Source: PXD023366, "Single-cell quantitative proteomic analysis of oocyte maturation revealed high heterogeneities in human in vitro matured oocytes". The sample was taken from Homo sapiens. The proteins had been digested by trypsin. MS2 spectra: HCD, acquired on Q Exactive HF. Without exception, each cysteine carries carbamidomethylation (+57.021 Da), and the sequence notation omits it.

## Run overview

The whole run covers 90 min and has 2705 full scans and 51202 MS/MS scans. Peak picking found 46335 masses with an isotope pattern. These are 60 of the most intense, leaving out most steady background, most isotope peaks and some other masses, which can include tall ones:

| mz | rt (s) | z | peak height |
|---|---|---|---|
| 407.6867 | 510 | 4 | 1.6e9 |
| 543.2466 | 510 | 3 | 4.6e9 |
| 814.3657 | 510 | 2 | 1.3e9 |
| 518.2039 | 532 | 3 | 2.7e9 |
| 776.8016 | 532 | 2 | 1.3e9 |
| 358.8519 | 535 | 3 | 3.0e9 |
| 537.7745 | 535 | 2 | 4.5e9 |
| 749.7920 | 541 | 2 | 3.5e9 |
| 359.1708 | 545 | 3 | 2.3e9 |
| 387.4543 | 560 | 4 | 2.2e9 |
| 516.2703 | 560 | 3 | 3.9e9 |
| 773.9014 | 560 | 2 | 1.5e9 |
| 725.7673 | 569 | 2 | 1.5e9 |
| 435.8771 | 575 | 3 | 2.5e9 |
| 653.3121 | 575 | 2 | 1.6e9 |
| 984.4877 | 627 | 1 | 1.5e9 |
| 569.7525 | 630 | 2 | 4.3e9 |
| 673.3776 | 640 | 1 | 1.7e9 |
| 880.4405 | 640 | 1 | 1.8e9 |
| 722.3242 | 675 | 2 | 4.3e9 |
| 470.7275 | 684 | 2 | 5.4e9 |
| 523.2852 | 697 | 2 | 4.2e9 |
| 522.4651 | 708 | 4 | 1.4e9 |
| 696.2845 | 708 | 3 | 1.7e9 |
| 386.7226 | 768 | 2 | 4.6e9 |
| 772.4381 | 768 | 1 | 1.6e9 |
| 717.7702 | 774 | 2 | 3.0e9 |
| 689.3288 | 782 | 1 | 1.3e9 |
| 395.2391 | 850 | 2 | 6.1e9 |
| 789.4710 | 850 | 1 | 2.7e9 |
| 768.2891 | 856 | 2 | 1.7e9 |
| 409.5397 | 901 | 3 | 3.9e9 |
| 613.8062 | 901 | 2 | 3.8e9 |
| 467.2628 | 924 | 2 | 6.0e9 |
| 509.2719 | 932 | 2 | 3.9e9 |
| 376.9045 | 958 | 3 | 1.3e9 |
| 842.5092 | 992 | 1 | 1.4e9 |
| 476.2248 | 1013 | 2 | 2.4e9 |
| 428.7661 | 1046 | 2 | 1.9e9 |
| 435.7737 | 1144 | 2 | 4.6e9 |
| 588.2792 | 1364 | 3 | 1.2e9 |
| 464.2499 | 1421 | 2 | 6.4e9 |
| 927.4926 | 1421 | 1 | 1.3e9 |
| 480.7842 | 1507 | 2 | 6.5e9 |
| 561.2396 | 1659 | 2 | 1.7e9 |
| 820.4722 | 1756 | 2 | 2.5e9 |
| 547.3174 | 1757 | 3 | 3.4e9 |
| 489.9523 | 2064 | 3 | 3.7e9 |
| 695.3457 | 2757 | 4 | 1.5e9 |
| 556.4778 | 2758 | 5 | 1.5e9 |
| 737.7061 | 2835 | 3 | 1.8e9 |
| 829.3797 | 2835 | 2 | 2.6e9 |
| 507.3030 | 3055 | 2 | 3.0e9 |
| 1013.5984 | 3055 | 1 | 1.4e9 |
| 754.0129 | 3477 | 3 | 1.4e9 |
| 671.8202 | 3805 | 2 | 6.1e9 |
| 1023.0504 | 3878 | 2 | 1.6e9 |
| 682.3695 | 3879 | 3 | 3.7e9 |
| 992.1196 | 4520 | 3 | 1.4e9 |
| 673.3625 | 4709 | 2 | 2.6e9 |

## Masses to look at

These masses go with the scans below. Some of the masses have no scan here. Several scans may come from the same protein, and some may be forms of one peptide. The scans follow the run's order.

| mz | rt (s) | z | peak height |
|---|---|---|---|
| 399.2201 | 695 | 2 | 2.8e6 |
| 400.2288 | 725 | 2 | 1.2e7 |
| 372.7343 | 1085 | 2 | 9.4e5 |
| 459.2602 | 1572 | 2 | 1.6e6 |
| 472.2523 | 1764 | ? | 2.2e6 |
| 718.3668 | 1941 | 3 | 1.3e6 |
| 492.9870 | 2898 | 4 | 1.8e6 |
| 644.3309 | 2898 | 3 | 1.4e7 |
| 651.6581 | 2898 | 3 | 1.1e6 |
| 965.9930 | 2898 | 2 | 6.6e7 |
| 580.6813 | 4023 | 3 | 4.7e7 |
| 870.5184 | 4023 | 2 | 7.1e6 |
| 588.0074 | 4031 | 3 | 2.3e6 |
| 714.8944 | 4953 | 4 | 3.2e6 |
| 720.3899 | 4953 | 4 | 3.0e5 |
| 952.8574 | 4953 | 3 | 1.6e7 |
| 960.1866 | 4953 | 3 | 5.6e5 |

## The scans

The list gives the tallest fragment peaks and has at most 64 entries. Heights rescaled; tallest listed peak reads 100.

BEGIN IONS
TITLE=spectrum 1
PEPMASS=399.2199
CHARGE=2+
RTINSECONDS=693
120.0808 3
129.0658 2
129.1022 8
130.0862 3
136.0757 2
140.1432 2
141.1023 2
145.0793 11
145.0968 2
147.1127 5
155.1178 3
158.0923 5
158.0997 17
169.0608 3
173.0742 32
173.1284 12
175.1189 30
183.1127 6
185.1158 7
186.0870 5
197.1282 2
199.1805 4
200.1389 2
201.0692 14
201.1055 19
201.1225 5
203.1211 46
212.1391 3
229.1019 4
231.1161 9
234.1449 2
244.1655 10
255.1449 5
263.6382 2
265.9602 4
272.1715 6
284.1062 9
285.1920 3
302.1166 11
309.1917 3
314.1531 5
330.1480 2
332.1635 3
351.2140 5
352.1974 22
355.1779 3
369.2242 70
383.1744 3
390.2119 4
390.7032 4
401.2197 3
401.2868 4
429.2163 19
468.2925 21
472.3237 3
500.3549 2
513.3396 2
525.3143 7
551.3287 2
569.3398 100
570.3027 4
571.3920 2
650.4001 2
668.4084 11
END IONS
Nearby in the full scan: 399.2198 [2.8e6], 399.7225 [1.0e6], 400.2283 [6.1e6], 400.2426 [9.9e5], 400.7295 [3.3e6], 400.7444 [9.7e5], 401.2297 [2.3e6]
Fragment matches: none made
Peptide call: no reliable match

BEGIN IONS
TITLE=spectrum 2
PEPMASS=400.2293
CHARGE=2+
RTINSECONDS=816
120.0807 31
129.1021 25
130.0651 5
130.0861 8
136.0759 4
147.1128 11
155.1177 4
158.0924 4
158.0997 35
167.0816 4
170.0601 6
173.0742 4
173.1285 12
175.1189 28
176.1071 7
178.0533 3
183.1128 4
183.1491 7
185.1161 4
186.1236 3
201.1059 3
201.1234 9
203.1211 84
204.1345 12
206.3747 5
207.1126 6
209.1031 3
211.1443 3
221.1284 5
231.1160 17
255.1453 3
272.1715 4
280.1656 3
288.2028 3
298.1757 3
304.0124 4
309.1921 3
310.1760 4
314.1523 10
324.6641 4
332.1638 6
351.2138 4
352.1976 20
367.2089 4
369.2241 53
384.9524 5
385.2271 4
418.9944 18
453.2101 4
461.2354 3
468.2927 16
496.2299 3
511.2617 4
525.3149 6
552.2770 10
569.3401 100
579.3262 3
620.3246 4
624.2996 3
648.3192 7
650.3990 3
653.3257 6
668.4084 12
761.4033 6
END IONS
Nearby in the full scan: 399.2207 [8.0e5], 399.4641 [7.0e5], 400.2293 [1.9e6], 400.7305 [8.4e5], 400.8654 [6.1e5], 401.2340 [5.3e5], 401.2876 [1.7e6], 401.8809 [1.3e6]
Fragment matches:
158.0924: y1-17
173.1285: int. VT-28
175.1189: y1
183.1128: int. VT-18
201.1234: int. VT
203.1211: a2
231.1160: b2
255.1453: y2-17
272.1715: y2
280.1656: int. TVP-18
298.1757: int. TVP
314.1523: b3-18
332.1638: b3
351.2138: y3-18
352.1976: y3-17
369.2241: y3
468.2927: y4
569.3401: y5
650.3990: y6-18
668.4084: y6
Peptide call: MVTVPPR
P(correct): 0.99
Source protein: Major vault protein (MVP, Q14764)

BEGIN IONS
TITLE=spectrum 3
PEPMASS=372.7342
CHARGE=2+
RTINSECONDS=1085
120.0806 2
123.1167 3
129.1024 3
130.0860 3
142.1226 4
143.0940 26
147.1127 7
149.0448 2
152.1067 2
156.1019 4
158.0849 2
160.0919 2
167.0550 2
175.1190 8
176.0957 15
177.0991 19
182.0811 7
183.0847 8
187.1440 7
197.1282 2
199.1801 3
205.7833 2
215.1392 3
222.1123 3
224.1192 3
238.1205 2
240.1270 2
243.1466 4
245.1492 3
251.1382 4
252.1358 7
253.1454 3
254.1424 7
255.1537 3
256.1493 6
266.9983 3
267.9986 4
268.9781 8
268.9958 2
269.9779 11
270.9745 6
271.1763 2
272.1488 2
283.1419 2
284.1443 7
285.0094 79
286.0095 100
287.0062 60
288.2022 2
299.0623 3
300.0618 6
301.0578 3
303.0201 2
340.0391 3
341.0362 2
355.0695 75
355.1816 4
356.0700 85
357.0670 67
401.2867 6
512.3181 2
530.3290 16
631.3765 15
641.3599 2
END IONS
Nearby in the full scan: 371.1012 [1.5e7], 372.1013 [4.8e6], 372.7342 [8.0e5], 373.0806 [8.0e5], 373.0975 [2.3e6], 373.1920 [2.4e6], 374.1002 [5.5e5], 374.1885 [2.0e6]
Fragment matches: none made
Peptide call: unassigned

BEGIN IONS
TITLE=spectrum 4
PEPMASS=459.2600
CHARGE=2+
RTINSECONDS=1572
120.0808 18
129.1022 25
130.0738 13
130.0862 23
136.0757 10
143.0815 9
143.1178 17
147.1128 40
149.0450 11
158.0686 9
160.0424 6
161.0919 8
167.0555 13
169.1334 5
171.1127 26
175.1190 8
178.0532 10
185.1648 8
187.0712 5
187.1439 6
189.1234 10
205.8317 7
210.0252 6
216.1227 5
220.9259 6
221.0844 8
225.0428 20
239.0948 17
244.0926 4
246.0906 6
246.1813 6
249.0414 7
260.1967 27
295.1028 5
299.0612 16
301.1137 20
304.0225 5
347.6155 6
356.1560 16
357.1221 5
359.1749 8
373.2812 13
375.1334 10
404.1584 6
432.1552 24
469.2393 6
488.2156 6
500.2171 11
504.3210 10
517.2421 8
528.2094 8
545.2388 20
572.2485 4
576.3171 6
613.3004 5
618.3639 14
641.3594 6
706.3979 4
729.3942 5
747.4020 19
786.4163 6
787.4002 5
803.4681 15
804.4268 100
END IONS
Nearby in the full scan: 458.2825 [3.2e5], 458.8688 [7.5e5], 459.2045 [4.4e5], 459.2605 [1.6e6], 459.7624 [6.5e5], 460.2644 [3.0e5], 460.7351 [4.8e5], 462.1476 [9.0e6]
Fragment matches:
129.1022: y1-18
130.0862: y1-17
143.1178: a2
147.1128: y1
171.1127: b2
187.0712: int. GE
244.0926: int. EN
246.0906: int. NM
260.1967: y2
301.1137: int. GEN
357.1221: int. ENM-18
359.1749: int. NMI
373.2812: y3
375.1334: int. ENM
432.1552: int. GENM
488.2156: int. ENMI
504.3210: y4
517.2421: a5
528.2094: b5-17
545.2388: b5
618.3639: y5
729.3942: y6-18
747.4020: y6
786.4163: y7-18
787.4002: y7-17
804.4268: y7
Peptide call: LGENMILK
P(correct): 0.99
Source protein: Elongation factor Ts, mitochondrial (TSFM, P43897)

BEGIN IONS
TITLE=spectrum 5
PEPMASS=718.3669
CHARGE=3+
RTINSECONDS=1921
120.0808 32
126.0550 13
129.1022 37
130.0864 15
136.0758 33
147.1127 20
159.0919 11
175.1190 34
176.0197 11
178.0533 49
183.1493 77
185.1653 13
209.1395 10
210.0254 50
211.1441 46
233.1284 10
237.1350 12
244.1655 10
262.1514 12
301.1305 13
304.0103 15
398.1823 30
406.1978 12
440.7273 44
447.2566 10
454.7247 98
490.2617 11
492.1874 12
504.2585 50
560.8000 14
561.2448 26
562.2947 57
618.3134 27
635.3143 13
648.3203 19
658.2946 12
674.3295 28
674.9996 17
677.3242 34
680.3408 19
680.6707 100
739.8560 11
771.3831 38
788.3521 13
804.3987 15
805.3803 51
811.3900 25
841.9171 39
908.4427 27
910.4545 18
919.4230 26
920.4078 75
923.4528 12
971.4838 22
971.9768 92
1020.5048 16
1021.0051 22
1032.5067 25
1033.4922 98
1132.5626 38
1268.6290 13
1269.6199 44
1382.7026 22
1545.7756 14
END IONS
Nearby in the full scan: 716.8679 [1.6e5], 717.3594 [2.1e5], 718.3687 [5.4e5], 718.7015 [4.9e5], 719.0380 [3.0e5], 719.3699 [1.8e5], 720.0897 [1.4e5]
Fragment matches:
136.0758: imm Y
175.1190: y1
183.1493: a2
209.1395: int. HV-28
211.1441: b2
237.1350: int. HV
262.1514: y2
301.1305: int. YH
398.1823: int. PYH
560.8000: b9^2+
561.2448: int. PYHY
562.2947: y5
635.3143: y11^2+
648.3203: y16^3+
658.2946: int. PPYHY
674.3295: int. PYHYI
677.3242: y6
680.6707: y17^3+
771.3831: b6
788.3521: y7-17
805.3803: y7
811.3900: int. PYHYIH
841.9171: y14^2+
920.4078: y8
923.4528: y15^2+
971.9768: y16^2+
1020.5048: y17^2+
1021.0051: y17^2+ M+1
1033.4922: y9
1132.5626: y10
1269.6199: y11
1382.7026: y12
1545.7756: y13
Peptide call: IPPYHYIHVLDQN[Deamidated]SNVSR
P(correct): 0.98
Source protein: Major vault protein (MVP, Q14764)

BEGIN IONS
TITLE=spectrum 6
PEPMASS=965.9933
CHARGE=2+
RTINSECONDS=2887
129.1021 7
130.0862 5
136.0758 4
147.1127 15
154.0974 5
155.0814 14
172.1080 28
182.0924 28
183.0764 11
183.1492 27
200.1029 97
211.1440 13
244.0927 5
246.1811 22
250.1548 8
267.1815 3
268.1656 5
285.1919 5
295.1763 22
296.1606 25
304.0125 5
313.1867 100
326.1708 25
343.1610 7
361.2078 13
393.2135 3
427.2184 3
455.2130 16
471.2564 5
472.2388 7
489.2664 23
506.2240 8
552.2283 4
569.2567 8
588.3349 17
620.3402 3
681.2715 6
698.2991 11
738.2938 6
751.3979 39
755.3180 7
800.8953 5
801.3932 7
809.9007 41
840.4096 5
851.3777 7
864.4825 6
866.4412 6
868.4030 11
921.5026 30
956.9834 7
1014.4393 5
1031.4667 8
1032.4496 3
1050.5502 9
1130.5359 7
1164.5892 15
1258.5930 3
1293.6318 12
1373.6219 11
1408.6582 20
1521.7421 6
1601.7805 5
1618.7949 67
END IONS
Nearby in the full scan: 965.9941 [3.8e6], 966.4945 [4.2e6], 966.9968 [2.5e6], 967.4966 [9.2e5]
Fragment matches:
129.1021: y1-18
130.0862: y1-17
136.0758: imm Y
147.1127: y1
172.1080: a2
182.0924: b2-18
183.0764: b2-17
183.1492: int. IP-28
200.1029: b2
211.1440: int. IP
244.0927: int. EN
246.1811: y2
285.1919: a3
295.1763: b3-18
296.1606: b3-17
313.1867: b3
326.1708: int. PLD
343.1610: int. VQD
361.2078: y3
393.2135: b4-17
455.2130: int. PLDE
471.2564: y4-18
472.2388: y4-17
489.2664: y4
506.2240: int. YVQD
569.2567: int. PLDEN
588.3349: y5
620.3402: b6-18
698.2991: int. PLDENE
751.3979: y6
800.8953: y14-18^2+
801.3932: y14-17^2+
809.9007: y14^2+
864.4825: y7
866.4412: y15^2+
921.5026: y8
956.9834: parent-18^2+
1050.5502: y9
1164.5892: y10
1293.6318: y11
1408.6582: y12
1521.7421: y13
1601.7805: y14-17
1618.7949: y14
Peptide call: QAIPLDENEGIYVQDVK
P(correct): 0.99
Source protein: Major vault protein (MVP, Q14764)

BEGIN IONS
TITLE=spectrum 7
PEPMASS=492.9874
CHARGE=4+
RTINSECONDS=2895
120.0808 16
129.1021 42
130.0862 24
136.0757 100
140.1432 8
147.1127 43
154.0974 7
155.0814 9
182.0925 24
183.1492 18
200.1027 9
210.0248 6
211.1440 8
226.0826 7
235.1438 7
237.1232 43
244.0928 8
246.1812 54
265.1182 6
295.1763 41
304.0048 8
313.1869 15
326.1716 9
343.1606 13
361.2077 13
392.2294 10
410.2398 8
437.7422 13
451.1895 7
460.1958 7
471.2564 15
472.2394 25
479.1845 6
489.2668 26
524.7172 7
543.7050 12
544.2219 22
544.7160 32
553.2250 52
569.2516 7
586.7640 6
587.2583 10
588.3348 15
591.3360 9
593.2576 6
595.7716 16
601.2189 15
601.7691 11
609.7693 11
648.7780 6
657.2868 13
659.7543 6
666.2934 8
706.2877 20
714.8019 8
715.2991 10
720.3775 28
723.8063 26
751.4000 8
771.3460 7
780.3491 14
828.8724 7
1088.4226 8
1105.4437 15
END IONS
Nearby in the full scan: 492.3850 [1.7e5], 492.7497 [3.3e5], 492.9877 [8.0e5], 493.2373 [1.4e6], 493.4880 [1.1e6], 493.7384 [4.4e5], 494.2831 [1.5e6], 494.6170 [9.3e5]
Fragment matches: none made
Peptide call: no confident match

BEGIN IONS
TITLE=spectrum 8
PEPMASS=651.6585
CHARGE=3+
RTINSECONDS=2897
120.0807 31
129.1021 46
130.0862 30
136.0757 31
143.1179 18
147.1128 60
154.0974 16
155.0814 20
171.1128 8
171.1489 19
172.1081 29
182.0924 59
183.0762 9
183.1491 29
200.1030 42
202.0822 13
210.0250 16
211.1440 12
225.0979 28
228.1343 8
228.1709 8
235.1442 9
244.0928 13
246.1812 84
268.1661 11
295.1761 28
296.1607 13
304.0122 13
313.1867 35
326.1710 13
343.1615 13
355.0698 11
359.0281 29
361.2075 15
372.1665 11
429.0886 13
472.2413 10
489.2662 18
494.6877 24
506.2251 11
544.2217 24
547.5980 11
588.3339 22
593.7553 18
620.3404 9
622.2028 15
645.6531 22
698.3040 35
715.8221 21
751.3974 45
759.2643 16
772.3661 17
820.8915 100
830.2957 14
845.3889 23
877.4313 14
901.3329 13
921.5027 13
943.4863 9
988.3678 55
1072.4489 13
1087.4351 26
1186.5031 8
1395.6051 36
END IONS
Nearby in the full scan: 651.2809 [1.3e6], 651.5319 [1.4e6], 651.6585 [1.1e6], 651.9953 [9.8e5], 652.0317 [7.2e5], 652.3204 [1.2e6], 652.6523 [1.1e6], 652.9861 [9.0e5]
Against scan 6, this peptide measures about 21.98 Da heavier. The peaks in common include scan 6's b3, y1, y2, y3, y4, y5, y6 and y8. Moved by the same mass, divided by the ion's charge: that scan's y14^2+ to 820.8915, y15^2+ to 877.4313.
Fragment matches:
129.1021: y1-18
130.0862: y1-17
136.0757: imm Y
143.1179: int. GI-28
147.1128: y1
171.1128: int. GI
172.1081: a2
182.0924: b2-18
183.0762: b2-17
183.1491: int. IP-28
200.1030: b2
211.1440: int. IP
228.1343: int. VQ
228.1709: y2-18
244.0928: int. NE
246.1812: y2
295.1761: b3-18
296.1607: b3-17
313.1867: b3
326.1710: int. PLD
343.1615: int. VQD
361.2075: y3
472.2413: y4-17
489.2662: y4
506.2251: int. YVQD
547.5980: y14^3+
588.3339: y5
620.3404: b6-18
645.6531: parent-18^3+
715.8221: y12^2+
751.3974: y6
772.3661: y13^2+
820.8915: y14^2+
877.4313: y15^2+
921.5027: y8
1072.4489: b10-17
Peptide call: QAIPLDENEGIYVQDVK plus a sodium ion in place of a proton (+21.982 Da), site not determined
P(correct): 0.90
Source protein: Major vault protein (MVP, Q14764)

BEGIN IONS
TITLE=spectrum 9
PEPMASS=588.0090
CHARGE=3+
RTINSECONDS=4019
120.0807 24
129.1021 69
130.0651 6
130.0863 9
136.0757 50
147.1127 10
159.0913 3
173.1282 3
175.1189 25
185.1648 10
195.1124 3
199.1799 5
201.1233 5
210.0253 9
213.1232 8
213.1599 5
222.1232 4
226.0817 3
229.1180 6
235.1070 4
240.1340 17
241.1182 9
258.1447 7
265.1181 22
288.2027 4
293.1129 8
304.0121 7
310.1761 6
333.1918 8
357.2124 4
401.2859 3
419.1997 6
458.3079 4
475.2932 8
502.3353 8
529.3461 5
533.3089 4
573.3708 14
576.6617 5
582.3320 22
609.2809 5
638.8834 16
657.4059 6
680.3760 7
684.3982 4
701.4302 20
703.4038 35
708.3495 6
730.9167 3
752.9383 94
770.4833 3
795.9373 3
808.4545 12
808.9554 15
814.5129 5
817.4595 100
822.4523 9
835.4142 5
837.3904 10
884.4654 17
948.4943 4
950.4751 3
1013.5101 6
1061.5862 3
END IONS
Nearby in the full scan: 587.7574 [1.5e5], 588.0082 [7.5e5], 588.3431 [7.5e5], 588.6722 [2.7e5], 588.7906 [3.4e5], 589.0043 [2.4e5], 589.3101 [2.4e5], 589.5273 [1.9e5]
Fragment matches:
175.1189: y1
201.1233: int. EV-28
229.1180: int. EV
240.1340: b2-18
241.1182: b2-17
258.1447: b2
265.1181: int. E[Cation:Na]I
288.2027: y2
357.2124: b3
401.2859: y3
502.3353: y4
573.3708: y5
582.3320: parent-17^3+
638.8834: y11^2+
684.3982: b6
701.4302: y6
703.4038: y12^2+
752.9383: y13^2+
808.4545: y14-18^2+
808.9554: y14-18^2+ M+1
814.5129: y7
817.4595: y14^2+
835.4142: b7
948.4943: b8
1061.5862: b9
Peptide call: KEVEVVEIIQATIIR and a sodium ion in place of a proton (+21.982 Da), position not fixed by the fragments
P(correct): 0.90
Source protein: Major vault protein (MVP, Q14764)

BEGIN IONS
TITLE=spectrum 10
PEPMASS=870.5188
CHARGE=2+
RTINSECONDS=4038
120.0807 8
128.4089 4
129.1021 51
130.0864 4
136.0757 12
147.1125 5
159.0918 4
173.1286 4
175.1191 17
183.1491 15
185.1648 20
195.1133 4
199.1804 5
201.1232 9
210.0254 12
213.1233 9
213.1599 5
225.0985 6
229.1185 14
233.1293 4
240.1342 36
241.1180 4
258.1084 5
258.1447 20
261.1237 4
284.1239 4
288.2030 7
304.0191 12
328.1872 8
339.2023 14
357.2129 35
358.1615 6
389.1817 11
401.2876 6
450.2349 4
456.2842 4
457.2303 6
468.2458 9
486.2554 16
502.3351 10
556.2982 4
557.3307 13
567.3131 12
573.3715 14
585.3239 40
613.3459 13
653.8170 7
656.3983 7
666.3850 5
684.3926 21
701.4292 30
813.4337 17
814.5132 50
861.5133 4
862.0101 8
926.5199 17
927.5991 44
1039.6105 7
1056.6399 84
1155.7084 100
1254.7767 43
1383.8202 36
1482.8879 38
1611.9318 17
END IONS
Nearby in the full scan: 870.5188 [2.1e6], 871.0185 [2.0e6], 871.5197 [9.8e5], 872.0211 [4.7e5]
Relative to scan 9, this peptide measures about 21.98 Da lighter. Recurring here: that scan's b6, y1, y2, y3, y4, y5, y6 and y7. Shifted by that mass: that scan's b7 to 813.4337, b8 to 926.5199, b9 to 1039.6105.
Fragment matches:
175.1191: y1
201.1232: int. EV-28
229.1185: int. EV
240.1342: b2-18
241.1180: b2-17
258.1447: b2
288.2030: y2
328.1872: int. VEV
339.2023: b3-18
357.2129: b3
358.1615: int. EVE
401.2876: y3
457.2303: int. EVEV
468.2458: b4-18
486.2554: b4
502.3351: y4
557.3307: a5
567.3131: b5-18
573.3715: y5
585.3239: b5
656.3983: a6
666.3850: b6-18
684.3926: b6
701.4292: y6
813.4337: b7
814.5132: y7
861.5133: parent-18^2+
862.0101: parent-17^2+
926.5199: b8
927.5991: y8
1039.6105: b9
1056.6399: y9
1155.7084: y10
1254.7767: y11
1383.8202: y12
1482.8879: y13
1611.9318: y14
Peptide call: KEVEVVEIIQATIIR
P(correct): 0.99
Source protein: Major vault protein (MVP, Q14764)

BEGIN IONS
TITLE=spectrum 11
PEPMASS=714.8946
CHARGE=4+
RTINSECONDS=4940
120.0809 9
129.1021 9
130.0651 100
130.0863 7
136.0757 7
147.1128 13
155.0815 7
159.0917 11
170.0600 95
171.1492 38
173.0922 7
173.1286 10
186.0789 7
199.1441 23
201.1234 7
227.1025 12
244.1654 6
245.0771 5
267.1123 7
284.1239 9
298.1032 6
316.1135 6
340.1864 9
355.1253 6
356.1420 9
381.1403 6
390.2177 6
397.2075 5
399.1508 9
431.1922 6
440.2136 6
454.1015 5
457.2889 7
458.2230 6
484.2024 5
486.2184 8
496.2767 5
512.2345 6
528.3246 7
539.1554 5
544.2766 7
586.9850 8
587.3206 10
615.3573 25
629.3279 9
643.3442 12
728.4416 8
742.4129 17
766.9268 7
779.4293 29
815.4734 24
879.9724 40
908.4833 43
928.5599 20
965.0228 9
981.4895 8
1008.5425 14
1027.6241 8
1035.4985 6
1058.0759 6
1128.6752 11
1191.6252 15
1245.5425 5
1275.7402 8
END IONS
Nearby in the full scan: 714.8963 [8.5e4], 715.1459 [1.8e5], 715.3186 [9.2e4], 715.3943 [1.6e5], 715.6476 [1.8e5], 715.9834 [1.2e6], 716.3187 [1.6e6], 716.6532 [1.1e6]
Fragment matches:
120.0809: imm F
129.1021: y1-18
130.0863: y1-17
147.1128: y1
155.0815: int. GP
171.1492: a2
173.1286: int. SL-28
199.1441: b2
201.1234: int. SL
227.1025: int. PE
244.1654: y2
284.1239: int. GPE
340.1864: int. PEL
397.2075: int. GPEL
431.1922: int. FGPE
457.2889: y4
484.2024: int. PEEQ
528.3246: y5
586.9850: y16^3+
587.3206: y16^3+ M+1
615.3573: y6
629.3279: b6
728.4416: y7
742.4129: b7
766.9268: y14^2+
815.4734: y8
879.9724: y16^2+
908.4833: y17^2+
928.5599: y9
965.0228: y18^2+
1008.5425: y19^2+
1027.6241: y10
1058.0759: y20^2+
1128.6752: y11
1275.7402: y12
Peptide call: VVFGPELVSLGPEEQFTVLSLSAGRPK
P(correct): 0.99
Source protein: Major vault protein (MVP, Q14764)

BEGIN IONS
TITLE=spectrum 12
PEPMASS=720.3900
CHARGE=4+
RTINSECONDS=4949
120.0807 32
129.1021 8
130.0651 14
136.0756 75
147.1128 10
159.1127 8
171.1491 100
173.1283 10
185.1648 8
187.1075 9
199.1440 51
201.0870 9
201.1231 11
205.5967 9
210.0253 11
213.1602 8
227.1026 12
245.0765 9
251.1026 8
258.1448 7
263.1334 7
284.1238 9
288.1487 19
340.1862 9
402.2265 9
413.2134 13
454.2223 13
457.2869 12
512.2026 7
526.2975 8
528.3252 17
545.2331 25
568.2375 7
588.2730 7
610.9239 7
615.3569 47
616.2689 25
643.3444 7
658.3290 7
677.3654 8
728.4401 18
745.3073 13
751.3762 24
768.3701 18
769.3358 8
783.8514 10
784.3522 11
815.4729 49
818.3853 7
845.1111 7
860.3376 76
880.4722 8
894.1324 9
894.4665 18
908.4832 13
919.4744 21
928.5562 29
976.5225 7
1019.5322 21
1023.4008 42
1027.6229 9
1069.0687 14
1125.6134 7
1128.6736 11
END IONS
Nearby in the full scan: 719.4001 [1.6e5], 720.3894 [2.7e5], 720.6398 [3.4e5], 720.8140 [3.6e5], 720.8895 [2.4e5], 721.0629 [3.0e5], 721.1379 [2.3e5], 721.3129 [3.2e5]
Relative to scan 11, this peptide measures about 21.98 Da heavier. Recurring here: that scan's y4, y5, y6, y7, y8, y9, y10 and y11. Shifted by that mass, divided by the ion's charge: scan 11's y17^2+ to 919.4744, y19^2+ to 1019.5322, y20^2+ to 1069.0687.
Fragment matches:
120.0807: imm F
129.1021: y1-18
147.1128: y1
159.1127: int. VS-28
171.1491: a2
173.1283: int. SL-28
185.1648: int. LV-28
187.1075: int. VS
199.1440: b2
201.1231: int. SL
213.1602: int. LV
227.1026: int. PE
258.1448: int. SLG
284.1238: int. GPE
340.1862: int. PEL
457.2869: y4
528.3252: y5
615.3569: y6
728.4401: y7
815.4729: y8
845.1111: y24^3+
894.1324: y25^3+
894.4665: y25^3+ M+1
919.4744: y17^2+
928.5562: y9
1019.5322: y19^2+
1027.6229: y10
1069.0687: y20^2+
1125.6134: y21^2+
1128.6736: y11
Peptide call: VVFGPELVSLGPEEQFTVLSLSAGRPK and a sodium ion in place of a proton (+21.982 Da), position not fixed by the fragments
P(correct): 0.90
Source protein: Major vault protein (MVP, Q14764)

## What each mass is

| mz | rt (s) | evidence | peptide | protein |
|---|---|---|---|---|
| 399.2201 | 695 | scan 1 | unlabelled | - |
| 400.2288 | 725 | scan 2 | MVTVPPR | MVP |
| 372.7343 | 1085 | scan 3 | unlabelled | - |
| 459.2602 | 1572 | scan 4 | LGENMILK | TSFM |
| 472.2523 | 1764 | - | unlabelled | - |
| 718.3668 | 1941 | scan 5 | IPPYHYIHVLDQN[Deamidated]SNVSR | MVP |
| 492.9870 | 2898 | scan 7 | unlabelled | - |
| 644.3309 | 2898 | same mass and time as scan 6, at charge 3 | QAIPLDENEGIYVQDVK | MVP |
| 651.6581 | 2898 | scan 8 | QAIPLDENEGIYVQDVK and a sodium ion in place of a proton (+21.982 Da), position not fixed by the fragments | MVP |
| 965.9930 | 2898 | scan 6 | QAIPLDENEGIYVQDVK | MVP |
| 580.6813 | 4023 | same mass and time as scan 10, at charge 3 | KEVEVVEIIQATIIR | MVP |
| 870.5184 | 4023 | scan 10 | KEVEVVEIIQATIIR | MVP |
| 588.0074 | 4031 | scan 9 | KEVEVVEIIQATIIR and a sodium ion in place of a proton (+21.982 Da), position not fixed by the fragments | MVP |
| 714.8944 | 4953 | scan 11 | VVFGPELVSLGPEEQFTVLSLSAGRPK | MVP |
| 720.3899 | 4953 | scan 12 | VVFGPELVSLGPEEQFTVLSLSAGRPK + a sodium ion in place of a proton (+21.982 Da) (site open) | MVP |
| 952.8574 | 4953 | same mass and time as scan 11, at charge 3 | VVFGPELVSLGPEEQFTVLSLSAGRPK | MVP |
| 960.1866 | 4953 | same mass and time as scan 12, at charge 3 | VVFGPELVSLGPEEQFTVLSLSAGRPK and a sodium ion in place of a proton (+21.982 Da), position not fixed by the fragments | MVP |

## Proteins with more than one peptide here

- Scans 2, 5, 6, 8, 9, 10, 11 and 12: 5 peptides of Major vault protein (MVP, Q14764). These scans cover residues 10-27, 50-56, 155-169, 378-394 and 480-506 of its 893 residues.